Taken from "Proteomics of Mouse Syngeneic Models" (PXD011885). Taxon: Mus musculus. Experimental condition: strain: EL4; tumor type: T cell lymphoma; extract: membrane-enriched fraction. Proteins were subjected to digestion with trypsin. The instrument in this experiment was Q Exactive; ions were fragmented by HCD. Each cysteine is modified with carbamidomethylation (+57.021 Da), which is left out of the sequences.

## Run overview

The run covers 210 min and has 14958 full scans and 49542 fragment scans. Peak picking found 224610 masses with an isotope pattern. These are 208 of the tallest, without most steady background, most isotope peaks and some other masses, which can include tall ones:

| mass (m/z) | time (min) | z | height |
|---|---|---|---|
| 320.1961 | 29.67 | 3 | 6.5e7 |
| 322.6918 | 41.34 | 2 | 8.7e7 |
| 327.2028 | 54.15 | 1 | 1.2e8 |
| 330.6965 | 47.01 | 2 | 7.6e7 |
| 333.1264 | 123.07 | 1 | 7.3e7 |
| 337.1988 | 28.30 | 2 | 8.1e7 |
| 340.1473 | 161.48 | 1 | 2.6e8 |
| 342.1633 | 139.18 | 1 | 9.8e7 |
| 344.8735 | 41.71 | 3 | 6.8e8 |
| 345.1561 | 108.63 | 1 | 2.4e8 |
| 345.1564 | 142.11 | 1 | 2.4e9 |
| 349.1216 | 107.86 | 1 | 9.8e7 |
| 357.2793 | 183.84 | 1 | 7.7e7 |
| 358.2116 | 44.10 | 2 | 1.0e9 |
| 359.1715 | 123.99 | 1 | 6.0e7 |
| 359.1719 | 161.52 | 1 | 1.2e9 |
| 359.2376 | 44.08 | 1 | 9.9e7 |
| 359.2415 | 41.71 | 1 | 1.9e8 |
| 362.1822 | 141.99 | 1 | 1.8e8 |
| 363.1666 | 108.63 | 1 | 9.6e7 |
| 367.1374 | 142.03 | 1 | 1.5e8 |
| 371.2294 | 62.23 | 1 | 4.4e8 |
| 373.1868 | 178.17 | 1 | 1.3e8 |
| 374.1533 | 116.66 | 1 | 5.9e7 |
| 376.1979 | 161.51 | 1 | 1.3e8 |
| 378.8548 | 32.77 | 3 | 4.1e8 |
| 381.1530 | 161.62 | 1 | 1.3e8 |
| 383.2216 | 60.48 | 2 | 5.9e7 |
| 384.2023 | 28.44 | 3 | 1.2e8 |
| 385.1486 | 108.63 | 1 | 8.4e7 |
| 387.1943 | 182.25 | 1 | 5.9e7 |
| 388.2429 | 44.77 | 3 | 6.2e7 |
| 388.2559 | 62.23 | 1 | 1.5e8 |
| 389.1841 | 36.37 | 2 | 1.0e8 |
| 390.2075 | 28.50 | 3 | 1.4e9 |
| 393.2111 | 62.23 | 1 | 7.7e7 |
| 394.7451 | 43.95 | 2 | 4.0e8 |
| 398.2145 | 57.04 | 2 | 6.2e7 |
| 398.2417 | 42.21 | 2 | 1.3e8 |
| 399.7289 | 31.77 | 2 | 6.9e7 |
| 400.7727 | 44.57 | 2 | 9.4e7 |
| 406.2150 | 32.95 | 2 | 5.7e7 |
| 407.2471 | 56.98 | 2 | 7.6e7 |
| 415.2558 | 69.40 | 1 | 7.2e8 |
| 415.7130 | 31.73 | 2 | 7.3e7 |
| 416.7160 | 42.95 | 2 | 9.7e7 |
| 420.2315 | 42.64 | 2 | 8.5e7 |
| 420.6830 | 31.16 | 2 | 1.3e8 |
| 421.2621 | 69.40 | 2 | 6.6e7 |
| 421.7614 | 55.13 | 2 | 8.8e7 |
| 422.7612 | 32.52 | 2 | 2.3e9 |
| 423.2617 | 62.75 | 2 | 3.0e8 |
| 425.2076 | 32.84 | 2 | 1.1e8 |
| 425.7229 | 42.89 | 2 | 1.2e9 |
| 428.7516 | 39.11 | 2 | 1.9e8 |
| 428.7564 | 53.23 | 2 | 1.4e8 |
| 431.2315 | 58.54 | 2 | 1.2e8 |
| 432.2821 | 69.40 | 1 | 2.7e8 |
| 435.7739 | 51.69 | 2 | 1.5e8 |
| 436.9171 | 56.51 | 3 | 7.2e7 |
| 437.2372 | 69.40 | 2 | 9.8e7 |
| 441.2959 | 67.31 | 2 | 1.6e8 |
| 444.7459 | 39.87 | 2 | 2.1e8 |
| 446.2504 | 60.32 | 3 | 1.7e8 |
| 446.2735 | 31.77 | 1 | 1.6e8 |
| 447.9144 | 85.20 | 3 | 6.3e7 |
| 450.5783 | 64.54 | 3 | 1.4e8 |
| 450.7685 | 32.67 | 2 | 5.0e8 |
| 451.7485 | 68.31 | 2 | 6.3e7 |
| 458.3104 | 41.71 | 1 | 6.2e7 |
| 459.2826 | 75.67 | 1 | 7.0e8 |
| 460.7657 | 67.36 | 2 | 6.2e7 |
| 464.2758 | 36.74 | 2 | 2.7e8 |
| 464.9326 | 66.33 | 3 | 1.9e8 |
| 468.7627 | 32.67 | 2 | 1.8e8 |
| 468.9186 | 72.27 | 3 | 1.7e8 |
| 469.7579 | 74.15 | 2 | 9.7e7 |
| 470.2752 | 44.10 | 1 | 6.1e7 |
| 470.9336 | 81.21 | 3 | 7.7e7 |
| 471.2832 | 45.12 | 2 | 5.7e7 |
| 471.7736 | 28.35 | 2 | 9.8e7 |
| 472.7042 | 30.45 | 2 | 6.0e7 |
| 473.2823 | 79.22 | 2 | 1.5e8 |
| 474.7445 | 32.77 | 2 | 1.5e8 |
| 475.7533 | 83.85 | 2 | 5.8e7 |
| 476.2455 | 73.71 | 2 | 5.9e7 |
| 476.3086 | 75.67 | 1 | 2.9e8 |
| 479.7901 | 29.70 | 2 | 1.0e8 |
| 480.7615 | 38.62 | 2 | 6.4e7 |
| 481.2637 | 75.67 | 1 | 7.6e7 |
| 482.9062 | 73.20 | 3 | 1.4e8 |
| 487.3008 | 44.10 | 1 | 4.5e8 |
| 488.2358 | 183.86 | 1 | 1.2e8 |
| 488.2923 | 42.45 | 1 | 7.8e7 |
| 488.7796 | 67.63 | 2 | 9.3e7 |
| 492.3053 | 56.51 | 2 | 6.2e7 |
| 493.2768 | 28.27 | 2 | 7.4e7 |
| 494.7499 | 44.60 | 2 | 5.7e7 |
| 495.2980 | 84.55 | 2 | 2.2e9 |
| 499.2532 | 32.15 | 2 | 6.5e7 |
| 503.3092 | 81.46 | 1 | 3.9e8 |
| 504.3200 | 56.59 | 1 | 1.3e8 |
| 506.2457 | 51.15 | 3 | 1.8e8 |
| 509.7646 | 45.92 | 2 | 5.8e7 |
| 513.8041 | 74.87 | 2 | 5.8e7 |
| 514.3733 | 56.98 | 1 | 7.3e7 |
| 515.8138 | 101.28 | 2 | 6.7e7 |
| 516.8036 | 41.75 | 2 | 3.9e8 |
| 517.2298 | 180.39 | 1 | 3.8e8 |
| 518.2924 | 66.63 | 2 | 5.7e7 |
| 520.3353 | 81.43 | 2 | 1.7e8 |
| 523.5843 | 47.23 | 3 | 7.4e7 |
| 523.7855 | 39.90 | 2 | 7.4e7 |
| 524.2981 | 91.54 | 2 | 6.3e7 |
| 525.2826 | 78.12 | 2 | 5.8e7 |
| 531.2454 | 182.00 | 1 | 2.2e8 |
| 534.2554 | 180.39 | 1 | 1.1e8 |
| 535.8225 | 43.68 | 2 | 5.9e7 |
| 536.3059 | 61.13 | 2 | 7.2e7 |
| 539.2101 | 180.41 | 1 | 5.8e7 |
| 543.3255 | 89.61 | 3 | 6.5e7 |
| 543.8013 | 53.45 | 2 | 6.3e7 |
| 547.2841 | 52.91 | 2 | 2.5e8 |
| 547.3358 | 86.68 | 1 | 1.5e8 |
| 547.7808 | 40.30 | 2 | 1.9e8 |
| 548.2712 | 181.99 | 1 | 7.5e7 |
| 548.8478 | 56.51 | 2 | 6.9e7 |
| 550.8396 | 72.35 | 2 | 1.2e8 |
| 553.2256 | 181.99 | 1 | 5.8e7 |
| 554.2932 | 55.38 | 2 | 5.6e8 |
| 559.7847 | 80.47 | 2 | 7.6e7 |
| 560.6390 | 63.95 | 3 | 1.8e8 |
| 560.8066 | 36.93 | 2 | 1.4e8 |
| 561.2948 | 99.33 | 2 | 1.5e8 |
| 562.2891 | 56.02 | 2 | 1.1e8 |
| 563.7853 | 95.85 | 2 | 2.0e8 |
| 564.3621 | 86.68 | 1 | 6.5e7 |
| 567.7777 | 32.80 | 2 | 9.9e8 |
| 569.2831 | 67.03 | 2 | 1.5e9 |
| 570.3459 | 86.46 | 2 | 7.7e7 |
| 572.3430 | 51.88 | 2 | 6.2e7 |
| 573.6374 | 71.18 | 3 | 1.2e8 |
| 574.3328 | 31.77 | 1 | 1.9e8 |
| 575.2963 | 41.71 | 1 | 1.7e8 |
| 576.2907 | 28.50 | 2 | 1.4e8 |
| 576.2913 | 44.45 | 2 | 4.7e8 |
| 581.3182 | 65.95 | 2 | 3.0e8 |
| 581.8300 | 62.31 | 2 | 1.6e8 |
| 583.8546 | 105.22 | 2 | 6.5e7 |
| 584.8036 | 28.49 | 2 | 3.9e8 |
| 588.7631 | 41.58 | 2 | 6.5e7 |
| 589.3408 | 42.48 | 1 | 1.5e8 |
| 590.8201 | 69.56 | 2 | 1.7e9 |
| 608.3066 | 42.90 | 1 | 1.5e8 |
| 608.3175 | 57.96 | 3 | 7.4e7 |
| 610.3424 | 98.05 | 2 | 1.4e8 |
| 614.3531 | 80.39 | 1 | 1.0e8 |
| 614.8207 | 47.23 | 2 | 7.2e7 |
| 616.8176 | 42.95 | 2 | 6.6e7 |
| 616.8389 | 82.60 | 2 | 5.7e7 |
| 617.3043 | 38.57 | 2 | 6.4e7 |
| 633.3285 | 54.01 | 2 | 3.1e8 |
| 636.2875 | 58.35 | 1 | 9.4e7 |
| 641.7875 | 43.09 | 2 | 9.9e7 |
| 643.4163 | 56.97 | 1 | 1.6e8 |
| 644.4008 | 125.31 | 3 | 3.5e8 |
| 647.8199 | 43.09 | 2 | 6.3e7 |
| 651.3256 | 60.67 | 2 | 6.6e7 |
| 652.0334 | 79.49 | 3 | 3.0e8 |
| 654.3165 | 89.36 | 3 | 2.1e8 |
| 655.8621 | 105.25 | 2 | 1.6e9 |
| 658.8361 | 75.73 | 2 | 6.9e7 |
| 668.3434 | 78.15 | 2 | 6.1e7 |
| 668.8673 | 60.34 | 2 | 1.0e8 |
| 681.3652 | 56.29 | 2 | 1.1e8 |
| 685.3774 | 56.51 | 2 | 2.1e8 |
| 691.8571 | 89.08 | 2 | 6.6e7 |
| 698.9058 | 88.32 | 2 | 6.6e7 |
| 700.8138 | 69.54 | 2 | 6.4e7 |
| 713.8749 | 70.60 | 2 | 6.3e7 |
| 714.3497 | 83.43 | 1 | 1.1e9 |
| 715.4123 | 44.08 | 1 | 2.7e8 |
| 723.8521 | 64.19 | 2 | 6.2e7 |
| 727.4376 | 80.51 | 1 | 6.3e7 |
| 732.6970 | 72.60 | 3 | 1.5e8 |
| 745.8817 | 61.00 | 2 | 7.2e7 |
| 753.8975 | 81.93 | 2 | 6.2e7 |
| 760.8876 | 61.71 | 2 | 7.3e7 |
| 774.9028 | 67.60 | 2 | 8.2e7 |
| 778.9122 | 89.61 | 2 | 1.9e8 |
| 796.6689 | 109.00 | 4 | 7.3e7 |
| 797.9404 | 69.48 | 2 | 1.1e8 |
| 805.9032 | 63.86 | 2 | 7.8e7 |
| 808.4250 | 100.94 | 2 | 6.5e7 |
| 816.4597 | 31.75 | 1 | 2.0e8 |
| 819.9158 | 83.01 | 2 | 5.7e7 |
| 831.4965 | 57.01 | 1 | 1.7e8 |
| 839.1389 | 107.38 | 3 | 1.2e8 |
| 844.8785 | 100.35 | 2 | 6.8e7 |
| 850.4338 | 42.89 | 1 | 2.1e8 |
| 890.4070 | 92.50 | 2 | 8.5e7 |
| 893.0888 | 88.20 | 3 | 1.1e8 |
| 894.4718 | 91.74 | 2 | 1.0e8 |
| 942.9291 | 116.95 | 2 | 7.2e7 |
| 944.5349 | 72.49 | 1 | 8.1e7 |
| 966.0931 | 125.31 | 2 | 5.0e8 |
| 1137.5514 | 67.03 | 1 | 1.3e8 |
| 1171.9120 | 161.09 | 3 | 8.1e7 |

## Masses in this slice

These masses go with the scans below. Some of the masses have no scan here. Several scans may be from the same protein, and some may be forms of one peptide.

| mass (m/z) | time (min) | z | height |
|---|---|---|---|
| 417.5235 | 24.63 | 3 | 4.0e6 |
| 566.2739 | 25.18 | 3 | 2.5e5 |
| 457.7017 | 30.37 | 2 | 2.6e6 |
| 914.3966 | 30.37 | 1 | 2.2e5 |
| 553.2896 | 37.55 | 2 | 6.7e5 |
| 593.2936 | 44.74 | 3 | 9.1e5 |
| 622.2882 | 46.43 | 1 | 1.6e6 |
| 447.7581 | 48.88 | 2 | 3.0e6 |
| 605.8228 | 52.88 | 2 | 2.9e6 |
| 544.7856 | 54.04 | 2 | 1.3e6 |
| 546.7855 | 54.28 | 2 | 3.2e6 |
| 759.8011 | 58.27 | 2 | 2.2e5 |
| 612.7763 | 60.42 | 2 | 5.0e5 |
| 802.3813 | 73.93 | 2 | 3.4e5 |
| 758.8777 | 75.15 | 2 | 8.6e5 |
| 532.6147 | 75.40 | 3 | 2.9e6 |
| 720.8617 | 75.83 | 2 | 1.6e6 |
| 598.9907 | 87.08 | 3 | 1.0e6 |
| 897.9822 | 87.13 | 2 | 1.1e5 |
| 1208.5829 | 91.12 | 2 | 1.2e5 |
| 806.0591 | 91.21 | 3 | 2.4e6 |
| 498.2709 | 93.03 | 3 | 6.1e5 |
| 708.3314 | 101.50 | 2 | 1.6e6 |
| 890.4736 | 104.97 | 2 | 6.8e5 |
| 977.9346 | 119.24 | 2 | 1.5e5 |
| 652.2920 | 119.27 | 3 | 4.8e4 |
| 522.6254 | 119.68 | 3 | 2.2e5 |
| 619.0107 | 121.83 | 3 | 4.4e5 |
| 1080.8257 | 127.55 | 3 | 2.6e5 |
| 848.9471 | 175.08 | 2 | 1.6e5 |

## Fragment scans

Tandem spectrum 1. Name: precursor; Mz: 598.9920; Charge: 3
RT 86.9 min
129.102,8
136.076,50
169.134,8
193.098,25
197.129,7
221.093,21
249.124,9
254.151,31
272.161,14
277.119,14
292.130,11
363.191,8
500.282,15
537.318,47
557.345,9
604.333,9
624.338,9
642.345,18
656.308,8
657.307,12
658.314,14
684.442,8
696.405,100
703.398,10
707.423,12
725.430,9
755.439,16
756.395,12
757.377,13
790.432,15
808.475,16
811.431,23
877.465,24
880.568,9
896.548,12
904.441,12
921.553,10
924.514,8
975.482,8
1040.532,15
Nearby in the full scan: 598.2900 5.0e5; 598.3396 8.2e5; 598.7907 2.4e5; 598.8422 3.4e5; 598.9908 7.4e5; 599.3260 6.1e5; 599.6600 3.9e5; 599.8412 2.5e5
Explained peaks: y3 +SEK 363.19, y5 +QL 604.33, y6 +V 703.40, y7 +S 790.43, y8 +S 877.47, y9 +Y 1040.53, b6 642.35, b7 +I 755.44, y1-H2O 129.10, b6-H2O 624.34, Imm-Y 136.08
Best match: KDPVTTIYSSVQLSEK [fairly high]
From: a variant or close relative of SLAM family member 5 (Cd84, Q18PI6)
Probably co-isolated: ASLLDPVPEVR, 2+, precursor 598.34. Ions: b3 272.16, y4 500.28, y6 696.41, y7 811.43, y8 924.51

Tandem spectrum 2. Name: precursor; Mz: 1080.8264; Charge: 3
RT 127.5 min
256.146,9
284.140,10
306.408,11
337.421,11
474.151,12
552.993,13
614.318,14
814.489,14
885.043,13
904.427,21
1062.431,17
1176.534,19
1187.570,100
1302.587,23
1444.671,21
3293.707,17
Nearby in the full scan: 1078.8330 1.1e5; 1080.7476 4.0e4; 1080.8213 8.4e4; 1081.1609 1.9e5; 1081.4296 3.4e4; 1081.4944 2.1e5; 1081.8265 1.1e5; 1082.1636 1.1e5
Explained peaks: y7 904.43, y9 +PW 1187.57, y10 +D 1302.59, y12 +AA 1444.67, b9 1062.43, int(PW) 284.14
Best match: RDAANCWTSLLESEYAADPWVQDQMQR [low]
From: NudC domain-containing protein 2 (Nudcd2, Q9CQ48), if the peptide is right

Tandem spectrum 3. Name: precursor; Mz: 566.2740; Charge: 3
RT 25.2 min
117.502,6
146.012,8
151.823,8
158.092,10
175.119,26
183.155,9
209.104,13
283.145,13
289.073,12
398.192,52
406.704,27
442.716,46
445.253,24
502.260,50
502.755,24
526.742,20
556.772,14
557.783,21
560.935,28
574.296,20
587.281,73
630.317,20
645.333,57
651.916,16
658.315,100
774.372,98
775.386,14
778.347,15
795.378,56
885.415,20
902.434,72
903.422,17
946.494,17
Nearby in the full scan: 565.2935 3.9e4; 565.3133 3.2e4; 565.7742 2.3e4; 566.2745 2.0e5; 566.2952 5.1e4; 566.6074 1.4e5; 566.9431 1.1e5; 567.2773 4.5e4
Explained peaks: y1 +R 175.12, y4 +AQA 445.25, y5 +E 574.30, y6 +A 645.33, y7 +E 774.37, y8 +Q 902.43, b5 587.28, b6 +A 658.32, b7 +H 795.38, b7 2+ 398.19, b9 2+ +QE 526.74, y1-NH3 158.09, y8-NH3 885.42, y8-H2O 2+ 442.72, b7-NH3 778.35, int(AH) 209.10
Best match: RTEAEAHQEAEAQAR [high]
From: Coiled-coil domain-containing protein 88B (Ccdc88b, Q4QRL3)

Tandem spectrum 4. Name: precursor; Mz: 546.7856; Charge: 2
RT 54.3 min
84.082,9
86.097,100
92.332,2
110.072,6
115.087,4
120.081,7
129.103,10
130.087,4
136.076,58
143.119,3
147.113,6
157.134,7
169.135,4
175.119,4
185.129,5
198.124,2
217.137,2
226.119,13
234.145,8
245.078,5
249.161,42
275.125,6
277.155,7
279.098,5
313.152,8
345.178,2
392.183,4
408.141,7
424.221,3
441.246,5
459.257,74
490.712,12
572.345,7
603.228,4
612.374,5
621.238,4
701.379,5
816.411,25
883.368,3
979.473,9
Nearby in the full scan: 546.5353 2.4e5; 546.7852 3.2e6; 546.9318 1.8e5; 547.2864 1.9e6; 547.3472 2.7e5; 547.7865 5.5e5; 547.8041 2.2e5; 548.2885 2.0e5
Explained peaks: y1 +K 147.11, y2 +S 234.15, y4 +PQ 459.26, y5 +I 572.35, y6 +E 701.38, y7 +D 816.41, y8 +Y 979.47, b2 +IY 277.16, b3 +D 392.18, y1-H2O 129.10, y1-NH3 130.09, y3-NH3 345.18, y4-H2O 441.25, a2 249.16, int(PQ-CO) 198.12, int(PQ) 226.12, int(DE) 245.08, int(YD) 279.10, int(PQS) 313.15, int(YDE) 408.14, Imm-K-NH3 84.08, Imm-L/I 86.10, Imm-Y 136.08
Best match: IYDEIPQSK [high]
From: SLAM family member 5 (Cd84, Q18PI6)

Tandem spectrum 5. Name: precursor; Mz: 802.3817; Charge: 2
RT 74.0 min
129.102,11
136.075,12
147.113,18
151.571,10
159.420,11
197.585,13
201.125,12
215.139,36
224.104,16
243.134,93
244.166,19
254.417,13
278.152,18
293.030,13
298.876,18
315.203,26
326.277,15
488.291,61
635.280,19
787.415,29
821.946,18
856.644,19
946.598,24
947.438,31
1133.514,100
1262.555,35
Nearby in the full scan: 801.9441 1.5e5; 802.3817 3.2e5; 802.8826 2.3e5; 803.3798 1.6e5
Explained peaks: y1 +K 147.11, y2 +M 278.15, y4 +PL 488.29, y8 787.42, y9 +C 947.44, y11 +GE 1133.51, y12 +E 1262.56, b2 +EL 243.13, y1-H2O 129.10, a2 215.14
Best match: ELVEGECGGANPLMK [high]
From: Peroxisomal targeting signal 1 receptor (Pex5, O09012)

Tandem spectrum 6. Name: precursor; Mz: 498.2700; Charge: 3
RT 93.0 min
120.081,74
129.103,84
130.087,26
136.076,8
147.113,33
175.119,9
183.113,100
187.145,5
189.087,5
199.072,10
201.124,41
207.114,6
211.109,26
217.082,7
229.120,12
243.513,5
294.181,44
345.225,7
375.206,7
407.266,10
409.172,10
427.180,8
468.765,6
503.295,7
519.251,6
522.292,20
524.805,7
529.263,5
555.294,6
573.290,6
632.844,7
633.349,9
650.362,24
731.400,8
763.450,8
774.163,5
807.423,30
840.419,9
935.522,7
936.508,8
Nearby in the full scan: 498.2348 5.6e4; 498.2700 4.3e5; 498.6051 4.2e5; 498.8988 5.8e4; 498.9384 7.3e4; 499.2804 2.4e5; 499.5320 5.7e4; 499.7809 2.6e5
Explained peaks: y1 +K 147.11, y2 +F 294.18, y3 +I 407.27, y4 +D 522.29, y7 +DGI 807.42, y8 +K 935.52, y9 2+ +L 524.81, y11 2+ +DT 632.84, b2 +EV 229.12, y1-H2O 129.10, y1-NH3 130.09, b2-H2O 211.11, b4-H2O 427.18, a2 201.12, int(DT-CO) 189.09, int(DT-H2O) 199.07, int(DT) 217.08, Imm-F 120.08, y11 2+ 13C 633.35
Best match: EVDTLKDGIDIFK [high]
From: UL16 binding protein 1 (Ulbp1, Q8HWA3)

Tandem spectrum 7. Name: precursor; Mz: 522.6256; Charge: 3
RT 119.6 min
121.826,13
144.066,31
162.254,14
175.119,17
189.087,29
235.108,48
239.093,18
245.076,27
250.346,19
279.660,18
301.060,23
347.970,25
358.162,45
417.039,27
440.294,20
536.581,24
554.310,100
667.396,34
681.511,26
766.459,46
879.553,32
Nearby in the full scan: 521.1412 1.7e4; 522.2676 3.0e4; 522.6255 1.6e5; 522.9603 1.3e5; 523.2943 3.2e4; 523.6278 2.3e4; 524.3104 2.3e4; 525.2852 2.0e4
Explained peaks: y1 +R 175.12, y4 +HLE 554.31, y5 +L 667.40, y6 +V 766.46, y7 +L 879.55, a2 189.09, int(IED) 358.16
Best match: DTIEDILVLHLER [fairly high]
From: Type II inositol 1,4,5-trisphosphate 5-phosphatase (Inpp5b, Q8K337)

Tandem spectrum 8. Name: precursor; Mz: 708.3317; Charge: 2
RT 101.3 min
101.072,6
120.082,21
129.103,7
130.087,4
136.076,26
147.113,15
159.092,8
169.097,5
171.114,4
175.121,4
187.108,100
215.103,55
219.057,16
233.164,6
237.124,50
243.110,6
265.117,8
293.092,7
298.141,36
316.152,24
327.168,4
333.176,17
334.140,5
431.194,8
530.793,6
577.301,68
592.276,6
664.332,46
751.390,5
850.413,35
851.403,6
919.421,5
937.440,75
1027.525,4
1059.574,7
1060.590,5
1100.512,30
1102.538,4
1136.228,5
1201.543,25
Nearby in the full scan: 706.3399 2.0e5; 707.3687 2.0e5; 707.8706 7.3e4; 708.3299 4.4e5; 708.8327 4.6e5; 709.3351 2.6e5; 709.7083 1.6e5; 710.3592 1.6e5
Explained peaks: y1 +K 147.11, y3 +GE 333.18, y5 +PF 577.30, y6 +S 664.33, y7 +W 850.41, y8 +S 937.44, y9 +Y 1100.51, y10 +T 1201.54, b2 +DV 215.10, b3 +T 316.15, y1-H2O 129.10, y1-NH3 130.09, y8-H2O 919.42, y10-H2O 2+ 592.28, b3-H2O 298.14, a2 187.11, int(TY-CO) 237.12, int(TY) 265.12, int(FGE) 334.14, int(PFGE) 431.19, Imm-F 120.08, Imm-Y 136.08, Imm-W 159.09
Best match: DVTYSWSPFGEK [high]
From: SLAM family member 5 (Cd84, Q18PI6)

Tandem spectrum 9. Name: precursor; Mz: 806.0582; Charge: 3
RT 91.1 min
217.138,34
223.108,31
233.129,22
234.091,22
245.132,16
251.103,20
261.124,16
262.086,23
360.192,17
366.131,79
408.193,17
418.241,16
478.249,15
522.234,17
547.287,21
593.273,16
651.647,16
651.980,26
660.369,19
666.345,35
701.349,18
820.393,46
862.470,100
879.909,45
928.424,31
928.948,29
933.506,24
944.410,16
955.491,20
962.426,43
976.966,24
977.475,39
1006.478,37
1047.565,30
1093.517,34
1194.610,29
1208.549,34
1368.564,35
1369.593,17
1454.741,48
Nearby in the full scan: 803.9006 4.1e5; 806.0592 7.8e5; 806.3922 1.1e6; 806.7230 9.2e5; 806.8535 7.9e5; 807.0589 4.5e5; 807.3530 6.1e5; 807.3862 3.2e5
Explained peaks: y5 666.35, y7 +PV 862.47, y8 +A 933.51, y9 +N 1047.57, y10 +F 1194.61, y12 +PY 1454.74, b2 +CT 262.09, b8 962.43, b11 +PYF 1369.59, b8-H2O 944.41, a2 234.09, int(VPY) 360.19, int(PYF) 408.19, int(PYFN) 522.23, int(PYFNA) 593.27
Best match: CTTEENKVPYFNAPVYLENK [fairly high]
From: H/ACA ribonucleoprotein complex subunit 1 (Gar1, Q9CY66)
Probably co-isolated: MLCDSWCIEAATR, 2+, precursor 806.85. Ions: b2 245.13, y4 418.24, y5 547.29, y6 660.37, y8 1006.48, y9 1093.52, y11 1368.56

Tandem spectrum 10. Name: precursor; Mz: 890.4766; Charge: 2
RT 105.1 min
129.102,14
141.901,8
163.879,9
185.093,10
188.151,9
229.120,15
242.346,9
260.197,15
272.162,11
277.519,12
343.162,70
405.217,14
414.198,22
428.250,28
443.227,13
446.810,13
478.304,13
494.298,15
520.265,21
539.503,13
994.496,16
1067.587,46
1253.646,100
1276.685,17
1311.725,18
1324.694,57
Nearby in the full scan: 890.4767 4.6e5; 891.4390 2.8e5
Explained peaks: y2 +IK 260.20, y4 +AF 478.30, y10 1067.59, y11 +W 1253.65, y12 +A 1324.69, b2 +ID 229.12, b3 +N 343.16, y1-H2O 129.10, int(SVAF) 405.22, int(DNIA) 414.20
Best match: IDNIAWTSQSSVAFIK [fairly high]
From: SLAM family member 5 (Cd84, Q18PI6)

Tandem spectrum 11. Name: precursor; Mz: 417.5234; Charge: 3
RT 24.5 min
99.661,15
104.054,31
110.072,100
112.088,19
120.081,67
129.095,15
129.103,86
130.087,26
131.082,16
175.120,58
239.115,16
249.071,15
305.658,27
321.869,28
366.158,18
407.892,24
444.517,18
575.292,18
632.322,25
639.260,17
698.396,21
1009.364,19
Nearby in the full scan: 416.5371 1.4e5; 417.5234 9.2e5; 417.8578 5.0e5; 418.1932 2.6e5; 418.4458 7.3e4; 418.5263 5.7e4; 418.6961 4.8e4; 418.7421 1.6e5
Explained peaks: nothing assigned
Best match: unknown

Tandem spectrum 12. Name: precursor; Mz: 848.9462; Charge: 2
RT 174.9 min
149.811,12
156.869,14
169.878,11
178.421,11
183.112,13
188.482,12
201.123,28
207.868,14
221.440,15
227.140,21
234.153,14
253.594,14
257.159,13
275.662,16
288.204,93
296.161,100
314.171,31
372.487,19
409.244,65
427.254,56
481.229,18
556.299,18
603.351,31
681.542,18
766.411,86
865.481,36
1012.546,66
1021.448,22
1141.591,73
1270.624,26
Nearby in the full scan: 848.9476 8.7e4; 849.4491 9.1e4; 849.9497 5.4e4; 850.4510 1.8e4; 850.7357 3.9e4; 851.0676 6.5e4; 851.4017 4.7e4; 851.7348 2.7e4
Explained peaks: y2 +LR 288.20, y5 +SLD 603.35, y6 +Y 766.41, y7 +V 865.48, y8 +F 1012.55, y9 +E 1141.59, y10 +E 1270.62, b2 +[+42.0106]-AL 227.14, b3 +S 314.17, b4 +L 427.25, b5 +E 556.30, b3-H2O 296.16, b4-H2O 409.24, int(LS-H2O) 183.11, int(LS) 201.12
Best match: [+42.0106]-ALSLEEFVYSLDLR [high]
From: Protein THEMIS (Themis, Q8BGW0)

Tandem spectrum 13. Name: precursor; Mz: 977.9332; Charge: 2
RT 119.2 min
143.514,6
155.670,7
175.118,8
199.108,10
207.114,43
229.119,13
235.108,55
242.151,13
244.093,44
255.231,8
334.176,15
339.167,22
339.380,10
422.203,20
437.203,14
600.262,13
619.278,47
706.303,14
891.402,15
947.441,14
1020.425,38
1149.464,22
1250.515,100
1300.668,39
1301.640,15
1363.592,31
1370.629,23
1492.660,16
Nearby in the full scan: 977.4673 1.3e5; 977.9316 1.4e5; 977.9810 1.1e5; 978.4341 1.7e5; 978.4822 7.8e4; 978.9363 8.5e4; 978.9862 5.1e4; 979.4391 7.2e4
Explained peaks: y1 +R 175.12, y3 +MM 437.20, y4 +Y 600.26, y6 +QY 891.40, y7 +E 1020.43, y8 +E 1149.46, y9 +T 1250.52, y10 +I 1363.59, y11 +E 1492.66, b2 +SF 235.11, b3 +V 334.18, a2 207.11, int(VE) 229.12
Best match: SFVEEITEEQYYMMR [high]
From: Protein THEMIS (Themis, Q8BGW0)

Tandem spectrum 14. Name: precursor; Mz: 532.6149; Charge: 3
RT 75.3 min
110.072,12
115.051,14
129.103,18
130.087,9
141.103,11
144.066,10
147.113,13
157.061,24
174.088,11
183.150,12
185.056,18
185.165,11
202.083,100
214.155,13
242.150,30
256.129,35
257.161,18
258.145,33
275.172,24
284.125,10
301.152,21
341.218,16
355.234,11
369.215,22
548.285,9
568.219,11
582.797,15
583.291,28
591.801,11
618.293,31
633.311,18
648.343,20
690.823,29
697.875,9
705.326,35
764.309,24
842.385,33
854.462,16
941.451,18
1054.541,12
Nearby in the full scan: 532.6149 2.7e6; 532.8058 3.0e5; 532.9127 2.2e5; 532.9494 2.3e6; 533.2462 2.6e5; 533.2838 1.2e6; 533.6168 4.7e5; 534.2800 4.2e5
Explained peaks: y1 +K 147.11, y2 +Q 275.17, y5 +PMD 618.29, y6 +S 705.33, y7 +H 842.39, y8 +V 941.45, y9 +I 1054.54, y10 2+ +Q 591.80, y11 2+ +L 648.34, y12 2+ +V 697.88, b2 +SN 202.08, b3 +V 301.15, y1-H2O 129.10, y1-NH3 130.09, y2-H2O 257.16, y2-NH3 258.15, y10-H2O 2+ 582.80, y10-NH3 2+ 583.29, b2-NH3 185.06, b3-NH3 284.13, a2 174.09, int(LQ-CO) 214.16, int(LQ) 242.15, int(VLQ) 341.22, int(LQI) 355.23, Imm-H 110.07
Best match: SNVLQIVHSPMDQK [high]
From: SLAM family member 5 (Cd84, Q18PI6)

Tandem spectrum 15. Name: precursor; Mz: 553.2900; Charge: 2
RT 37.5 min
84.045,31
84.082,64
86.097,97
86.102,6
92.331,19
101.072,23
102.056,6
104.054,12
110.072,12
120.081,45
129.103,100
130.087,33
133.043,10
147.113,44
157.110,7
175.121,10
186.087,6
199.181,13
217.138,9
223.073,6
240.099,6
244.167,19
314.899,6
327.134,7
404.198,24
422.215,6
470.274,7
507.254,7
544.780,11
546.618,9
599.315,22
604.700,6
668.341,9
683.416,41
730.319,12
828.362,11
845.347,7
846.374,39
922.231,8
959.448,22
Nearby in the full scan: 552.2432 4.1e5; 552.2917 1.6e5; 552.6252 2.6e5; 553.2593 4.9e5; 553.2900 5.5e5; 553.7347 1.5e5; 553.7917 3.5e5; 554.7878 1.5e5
Explained peaks: y1 +K 147.11, y4 +CSL 507.25, b4 470.27, b5 +E 599.32, b7 +CS 846.37, b8 +L 959.45, y1-H2O 129.10, y1-NH3 130.09, b7-H2O 828.36, precursor-NH3 2+ 544.78, Imm-E-H2O 84.05, Imm-K-NH3 84.08, Imm-L/I 86.10, Imm-E 102.06, Imm-C(cam) 133.04
Best match: REALECSLK [high]
From: Endoplasmic reticulum transmembrane helix translocase (Atp13a1, Q9EPE9)

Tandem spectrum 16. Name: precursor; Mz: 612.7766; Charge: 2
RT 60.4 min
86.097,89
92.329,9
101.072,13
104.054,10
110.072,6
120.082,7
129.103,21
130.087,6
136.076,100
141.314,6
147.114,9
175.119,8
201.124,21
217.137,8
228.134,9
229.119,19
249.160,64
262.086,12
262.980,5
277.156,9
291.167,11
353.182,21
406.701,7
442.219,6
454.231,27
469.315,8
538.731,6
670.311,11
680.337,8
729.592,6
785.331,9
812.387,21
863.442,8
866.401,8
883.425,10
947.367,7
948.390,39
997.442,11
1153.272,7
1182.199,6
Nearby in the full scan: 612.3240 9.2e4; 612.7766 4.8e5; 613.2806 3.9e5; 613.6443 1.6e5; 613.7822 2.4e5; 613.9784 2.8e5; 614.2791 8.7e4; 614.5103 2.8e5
Explained peaks: y1 +K 147.11, y3 +GS 291.17, y4 +Y 454.23, y6 +TD 670.31, y7 +D 785.33, y8 +Y 948.39, b2 +LY 277.16, y1-H2O 129.10, y1-NH3 130.09, a2 249.16, Imm-L/I 86.10, Imm-Y 136.08
Best match: LYYDTDYGSK [high]
From: Something about silencing protein 10 (Utp3, Q9JI13)

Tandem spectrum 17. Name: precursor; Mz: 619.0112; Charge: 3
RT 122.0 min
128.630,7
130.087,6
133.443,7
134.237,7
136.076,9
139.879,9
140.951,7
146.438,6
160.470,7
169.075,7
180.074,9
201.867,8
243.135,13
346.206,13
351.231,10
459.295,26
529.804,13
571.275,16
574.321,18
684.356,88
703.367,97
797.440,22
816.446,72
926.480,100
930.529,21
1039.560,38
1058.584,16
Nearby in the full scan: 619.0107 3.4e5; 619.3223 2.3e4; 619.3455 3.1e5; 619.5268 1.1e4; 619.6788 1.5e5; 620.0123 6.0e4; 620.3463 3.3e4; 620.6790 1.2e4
Explained peaks: y3 +QAK 346.21, y4 +L 459.30, y5 +D 574.32, y6 +E 703.37, y7 +I 816.45, y9 +EL 1058.58, b5 571.28, b6 +L 684.36, b7 +L 797.44, b8 +E 926.48, b9 +L 1039.56, y1-NH3 130.09, int(EL) 243.14
Best match: KESPELLELIEDLQAK [high]
From: Something about silencing protein 10 (Utp3, Q9JI13)

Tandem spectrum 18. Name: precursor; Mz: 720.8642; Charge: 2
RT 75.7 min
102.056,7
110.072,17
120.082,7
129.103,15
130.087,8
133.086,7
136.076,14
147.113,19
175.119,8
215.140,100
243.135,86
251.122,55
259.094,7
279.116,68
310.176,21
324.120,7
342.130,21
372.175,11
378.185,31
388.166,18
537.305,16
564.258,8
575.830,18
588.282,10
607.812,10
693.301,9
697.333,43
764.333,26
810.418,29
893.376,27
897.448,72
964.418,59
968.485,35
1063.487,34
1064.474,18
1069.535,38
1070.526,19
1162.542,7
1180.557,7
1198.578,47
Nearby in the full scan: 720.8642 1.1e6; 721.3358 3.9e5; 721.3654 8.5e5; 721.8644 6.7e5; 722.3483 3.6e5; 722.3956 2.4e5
Explained peaks: y1 +K 147.11, y2 +Y 310.18, y4 +NI 537.31, y5 +C 697.33, y6 +L 810.42, y7 +S 897.45, y8 +A 968.49, y9 +T 1069.54, y10 +E 1198.58, b2 +IE 243.14, b3 +E 372.18, y1-H2O 129.10, y1-NH3 130.09, y10-H2O 1180.56, a2 215.14, int(EE) 259.09, int(LCN) 388.17, Imm-E 102.06, Imm-Y 136.08
Best match: IEETASLCNIYK [fairly high]
From: UL16 binding protein 1 (Ulbp1, Q8HWA3)
Probably co-isolated: MFVVAEAEAGTCR, 2+, precursor 720.84. Ions: y1 175.12, b2 279.12, b3 378.19, y5 564.26, y6 693.30, y7 764.33, y8 893.38, y9 964.42, y10 1063.49

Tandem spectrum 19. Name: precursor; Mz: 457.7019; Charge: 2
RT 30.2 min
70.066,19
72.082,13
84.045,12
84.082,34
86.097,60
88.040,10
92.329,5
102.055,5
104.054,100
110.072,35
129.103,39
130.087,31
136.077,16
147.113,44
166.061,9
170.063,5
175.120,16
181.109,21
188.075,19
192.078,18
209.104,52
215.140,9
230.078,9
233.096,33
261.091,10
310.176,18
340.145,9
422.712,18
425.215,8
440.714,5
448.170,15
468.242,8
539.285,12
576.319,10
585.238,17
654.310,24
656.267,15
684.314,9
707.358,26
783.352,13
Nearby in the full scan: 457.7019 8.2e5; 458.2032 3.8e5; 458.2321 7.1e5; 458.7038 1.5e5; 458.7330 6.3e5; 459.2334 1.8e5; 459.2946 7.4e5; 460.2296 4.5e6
Explained peaks: y1 +K 147.11, y2 +Y 310.18, y4 +GT 468.24, y5 +A 539.29, y6 +D 654.31, y7 +E 783.35, b2 +ME 261.09, y1-H2O 129.10, y1-NH3 130.09, a2 233.10, Imm-E-H2O 84.05, Imm-K-NH3 84.08, Imm-D 88.04, Imm-E 102.06, Imm-M 104.05, Imm-Y 136.08
Best match: MEDAGTYK [high]
From: SLAM family member 5 (Cd84, Q18PI6)

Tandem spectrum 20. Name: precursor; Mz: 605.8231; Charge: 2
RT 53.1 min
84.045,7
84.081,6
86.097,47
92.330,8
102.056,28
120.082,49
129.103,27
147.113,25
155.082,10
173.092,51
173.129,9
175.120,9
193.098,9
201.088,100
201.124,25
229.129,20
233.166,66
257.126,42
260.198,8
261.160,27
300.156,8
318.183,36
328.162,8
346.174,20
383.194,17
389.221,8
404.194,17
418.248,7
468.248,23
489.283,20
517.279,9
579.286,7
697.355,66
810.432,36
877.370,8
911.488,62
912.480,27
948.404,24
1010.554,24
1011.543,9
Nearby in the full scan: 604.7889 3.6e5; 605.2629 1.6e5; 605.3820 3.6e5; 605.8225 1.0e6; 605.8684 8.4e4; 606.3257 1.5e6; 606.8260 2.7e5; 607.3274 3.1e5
Explained peaks: y1 +K 147.11, y4 +GTY 468.25, y6 +TQ 697.36, y7 +I 810.43, y8 +T 911.49, y9 +V 1010.55, b2 +AE 201.09, b3 +V 300.16, y1-H2O 129.10, b4-H2O 383.19, a2 173.09, int(VT-CO) 173.13, int(VT) 201.12, Imm-E-H2O 84.05, Imm-K-NH3 84.08, Imm-L/I 86.10, Imm-E 102.06
Best match: AEVTITQGTYK [high]
From: SLAM family member 5 (Cd84, Q18PI6)

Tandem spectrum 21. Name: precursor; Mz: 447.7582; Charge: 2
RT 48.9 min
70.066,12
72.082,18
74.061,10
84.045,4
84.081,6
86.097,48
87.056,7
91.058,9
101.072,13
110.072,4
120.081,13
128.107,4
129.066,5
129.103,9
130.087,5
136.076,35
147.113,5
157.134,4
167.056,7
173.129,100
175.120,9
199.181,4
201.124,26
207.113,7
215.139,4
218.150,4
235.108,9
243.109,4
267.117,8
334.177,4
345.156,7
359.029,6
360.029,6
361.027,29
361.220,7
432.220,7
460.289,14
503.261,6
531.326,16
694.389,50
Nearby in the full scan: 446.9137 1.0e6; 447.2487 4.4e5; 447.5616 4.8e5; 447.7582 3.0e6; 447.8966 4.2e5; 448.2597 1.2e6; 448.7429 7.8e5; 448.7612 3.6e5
Explained peaks: y1 +R 175.12, y3 +VS 361.22, y4 +V 460.29, y5 +A 531.33, y6 +Y 694.39, b2 +TV 201.12, a1 74.06, a2 173.13, int(YA-CO) 207.11, int(YA) 235.11, int(VYA) 334.18, Imm-V 72.08, Imm-Y 136.08
Best match: TVYAVVSR [high]
From: SLAM family member 5 (Cd84, Q18PI6)

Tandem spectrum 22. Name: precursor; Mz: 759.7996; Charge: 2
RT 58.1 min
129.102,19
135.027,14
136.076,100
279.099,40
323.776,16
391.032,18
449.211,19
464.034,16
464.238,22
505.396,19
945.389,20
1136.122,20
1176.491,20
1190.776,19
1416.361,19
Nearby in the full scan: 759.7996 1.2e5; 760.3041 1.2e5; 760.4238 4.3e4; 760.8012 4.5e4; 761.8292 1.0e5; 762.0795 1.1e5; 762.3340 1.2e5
Explained peaks: y4 464.24, b2 +YD 279.10, y1-H2O 129.10, Imm-Y 136.08
Best match: YDTGSDDWDTSEK [low]
From: Type II inositol 1,4,5-trisphosphate 5-phosphatase (Inpp5b, Q8K337), if the peptide is right

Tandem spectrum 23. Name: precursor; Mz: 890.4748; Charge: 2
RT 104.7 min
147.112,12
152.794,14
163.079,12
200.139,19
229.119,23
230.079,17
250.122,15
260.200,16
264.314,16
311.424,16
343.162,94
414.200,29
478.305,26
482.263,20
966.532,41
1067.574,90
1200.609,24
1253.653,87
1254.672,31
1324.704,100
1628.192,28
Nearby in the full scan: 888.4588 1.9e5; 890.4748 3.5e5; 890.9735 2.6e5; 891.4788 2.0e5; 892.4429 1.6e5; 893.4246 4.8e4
Same precursor as scan 10 and at about the same time. Recurring here: scan 10's b2, b3, y2, y4, y10, y11 and y12.
Explained peaks: y1 +K 147.11, y2 +I 260.20, y4 +AF 478.31, y9 966.53, y10 +T 1067.57, y11 +W 1253.65, y12 +A 1324.70, b2 +ID 229.12, b3 +N 343.16, int(DN) 230.08, int(DNIA) 414.20
Best match: IDNIAWTSQSSVAFIK [high]
From: SLAM family member 5 (Cd84, Q18PI6)

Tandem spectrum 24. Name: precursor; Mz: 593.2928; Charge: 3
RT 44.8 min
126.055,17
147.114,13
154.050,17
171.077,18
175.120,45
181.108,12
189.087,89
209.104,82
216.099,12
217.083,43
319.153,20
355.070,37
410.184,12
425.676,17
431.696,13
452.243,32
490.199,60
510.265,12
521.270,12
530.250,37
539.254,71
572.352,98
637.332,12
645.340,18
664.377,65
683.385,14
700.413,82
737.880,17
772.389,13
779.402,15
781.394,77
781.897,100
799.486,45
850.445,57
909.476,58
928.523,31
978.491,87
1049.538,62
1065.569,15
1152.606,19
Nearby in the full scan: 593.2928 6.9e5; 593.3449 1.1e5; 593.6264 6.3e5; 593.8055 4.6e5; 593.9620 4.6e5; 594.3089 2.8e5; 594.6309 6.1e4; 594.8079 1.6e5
Explained peaks: y1 +R 175.12, y5 572.35, y6 +Q 700.41, y7 +V 799.49, y8 +E 928.52, y9 +H 1065.57, y10 +S 1152.61, y11 2+ +H 645.34, y13 2+ +GQ 737.88, y14 2+ +S 781.39, y14 3+ 521.27, b2 +SE 217.08, b8 2+ 425.68, b9 2+ +E 490.20, y6-NH3 683.39, y14-H2O 2+ 772.39, a2 189.09, y14 2+ 13C 781.90
Best match: SESGQHSHEVQGLLNR [high]
From: UL16 binding protein 1 (Ulbp1, Q8HWA3)

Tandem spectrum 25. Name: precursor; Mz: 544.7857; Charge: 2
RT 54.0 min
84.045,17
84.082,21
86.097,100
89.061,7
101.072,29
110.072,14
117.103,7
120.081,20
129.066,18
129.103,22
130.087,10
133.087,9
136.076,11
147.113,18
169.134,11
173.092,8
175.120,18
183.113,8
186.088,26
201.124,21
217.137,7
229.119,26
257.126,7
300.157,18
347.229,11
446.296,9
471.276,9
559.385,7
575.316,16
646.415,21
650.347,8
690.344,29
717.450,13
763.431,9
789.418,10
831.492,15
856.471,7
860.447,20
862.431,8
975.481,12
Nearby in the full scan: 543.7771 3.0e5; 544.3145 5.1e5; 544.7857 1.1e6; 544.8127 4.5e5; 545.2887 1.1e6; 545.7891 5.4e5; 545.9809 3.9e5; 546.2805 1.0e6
Explained peaks: y1 +R 175.12, y5 575.32, y6 +D 690.34, y7 +V 789.42, y8 +A 860.45, y9 +D 975.48, b2 +ID 229.12, b3 +A 300.16, a2 201.12, Imm-E-H2O 84.05, Imm-L/I 86.10
Best match: IDAVDAETVR [high]
From: Mitochondrial-processing peptidase subunit beta (Pmpcb, Q9CXT8)

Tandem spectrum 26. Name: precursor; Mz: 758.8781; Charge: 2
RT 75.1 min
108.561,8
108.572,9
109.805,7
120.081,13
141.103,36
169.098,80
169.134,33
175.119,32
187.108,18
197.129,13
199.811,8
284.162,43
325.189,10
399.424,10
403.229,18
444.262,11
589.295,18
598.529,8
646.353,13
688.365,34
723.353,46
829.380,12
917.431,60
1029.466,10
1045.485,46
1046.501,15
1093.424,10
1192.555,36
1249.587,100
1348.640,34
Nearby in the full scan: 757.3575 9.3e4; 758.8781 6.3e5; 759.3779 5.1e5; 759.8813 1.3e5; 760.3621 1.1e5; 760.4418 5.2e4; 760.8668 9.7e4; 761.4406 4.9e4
Explained peaks: y1 +R 175.12, y3 +VE 403.23, y5 +AD 589.30, y6 +V 688.37, y8 +ND 917.43, y9 +Q 1045.49, y10 +F 1192.56, y11 +G 1249.59, y12 +V 1348.64, y13 2+ +P 723.35, b2 +AP 169.10, b4 +VG 325.19, b8 829.38, a2 141.10, int(PV-CO) 169.13, int(PV) 197.13, Imm-F 120.08
Best match: APVGFQNDVADVER [high]
From: Protein THEMIS (Themis, Q8BGW0)

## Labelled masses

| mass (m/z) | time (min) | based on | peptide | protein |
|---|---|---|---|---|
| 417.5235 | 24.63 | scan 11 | no label | - |
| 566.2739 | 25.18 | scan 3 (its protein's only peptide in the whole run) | RTEAEAHQEAEAQAR | Ccdc88b (rests on one peptide) |
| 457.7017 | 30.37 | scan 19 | MEDAGTYK | Cd84 |
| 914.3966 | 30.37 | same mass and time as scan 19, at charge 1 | MEDAGTYK | Cd84 |
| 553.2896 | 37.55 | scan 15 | REALECSLK | Atp13a1 |
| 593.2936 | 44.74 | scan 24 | SESGQHSHEVQGLLNR | Ulbp1 |
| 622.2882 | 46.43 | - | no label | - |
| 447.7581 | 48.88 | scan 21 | TVYAVVSR | Cd84 |
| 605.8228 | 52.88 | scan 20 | AEVTITQGTYK | Cd84 |
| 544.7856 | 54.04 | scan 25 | IDAVDAETVR | Pmpcb |
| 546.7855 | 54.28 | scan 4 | IYDEIPQSK | Cd84 |
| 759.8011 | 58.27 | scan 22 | YDTGSDDWDTSEK (uncertain) | Inpp5b, if the peptide is right |
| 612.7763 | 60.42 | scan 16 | LYYDTDYGSK | Utp3 |
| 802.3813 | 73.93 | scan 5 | ELVEGECGGANPLMK | Pex5 |
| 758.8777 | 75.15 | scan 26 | APVGFQNDVADVER | Themis |
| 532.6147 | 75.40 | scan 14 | SNVLQIVHSPMDQK | Cd84 |
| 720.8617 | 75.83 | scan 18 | IEETASLCNIYK | Ulbp1 |
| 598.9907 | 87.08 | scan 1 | KDPVTTIYSSVQLSEK | a variant or close relative of Cd84 |
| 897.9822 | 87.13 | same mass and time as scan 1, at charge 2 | KDPVTTIYSSVQLSEK | a variant or close relative of Cd84 |
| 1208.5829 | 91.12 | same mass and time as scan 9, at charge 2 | CTTEENKVPYFNAPVYLENK | Gar1 |
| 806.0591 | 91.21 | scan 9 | CTTEENKVPYFNAPVYLENK | Gar1 |
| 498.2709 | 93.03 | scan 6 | EVDTLKDGIDIFK | Ulbp1 |
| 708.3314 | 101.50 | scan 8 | DVTYSWSPFGEK | Cd84 |
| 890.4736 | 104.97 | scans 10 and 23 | IDNIAWTSQSSVAFIK | Cd84 |
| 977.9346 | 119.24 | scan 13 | SFVEEITEEQYYMMR | Themis |
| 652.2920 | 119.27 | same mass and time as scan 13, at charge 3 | SFVEEITEEQYYMMR | Themis |
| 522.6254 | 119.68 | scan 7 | DTIEDILVLHLER | Inpp5b |
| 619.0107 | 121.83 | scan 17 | KESPELLELIEDLQAK | Utp3 |
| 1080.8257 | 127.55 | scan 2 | RDAANCWTSLLESEYAADPWVQDQMQR (uncertain) | Nudcd2, if the peptide is right |
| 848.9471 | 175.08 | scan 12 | [+42.0106]-ALSLEEFVYSLDLR | Themis |

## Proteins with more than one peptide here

- Scans 1, 4, 8, 10, 14, 19, 20, 21 and 23: 8 peptides of SLAM family member 5 (Cd84, Q18PI6) or of its close relatives.
- Scans 6, 18 and 24: 3 peptides of UL16 binding protein 1 (Ulbp1, Q8HWA3). These scans cover residues 28-39, 43-58 and 88-100 of its 334 residues.
- Scans 12, 13 and 26: 3 peptides of Protein THEMIS (Themis, Q8BGW0). These scans cover residues 2-15, 532-546 and 609-622 of its 636 residues.
- Scans 16 and 17: 2 peptides of Something about silencing protein 10 (Utp3, Q9JI13). These scans cover residues 131-140 and 217-232 of its 469 residues.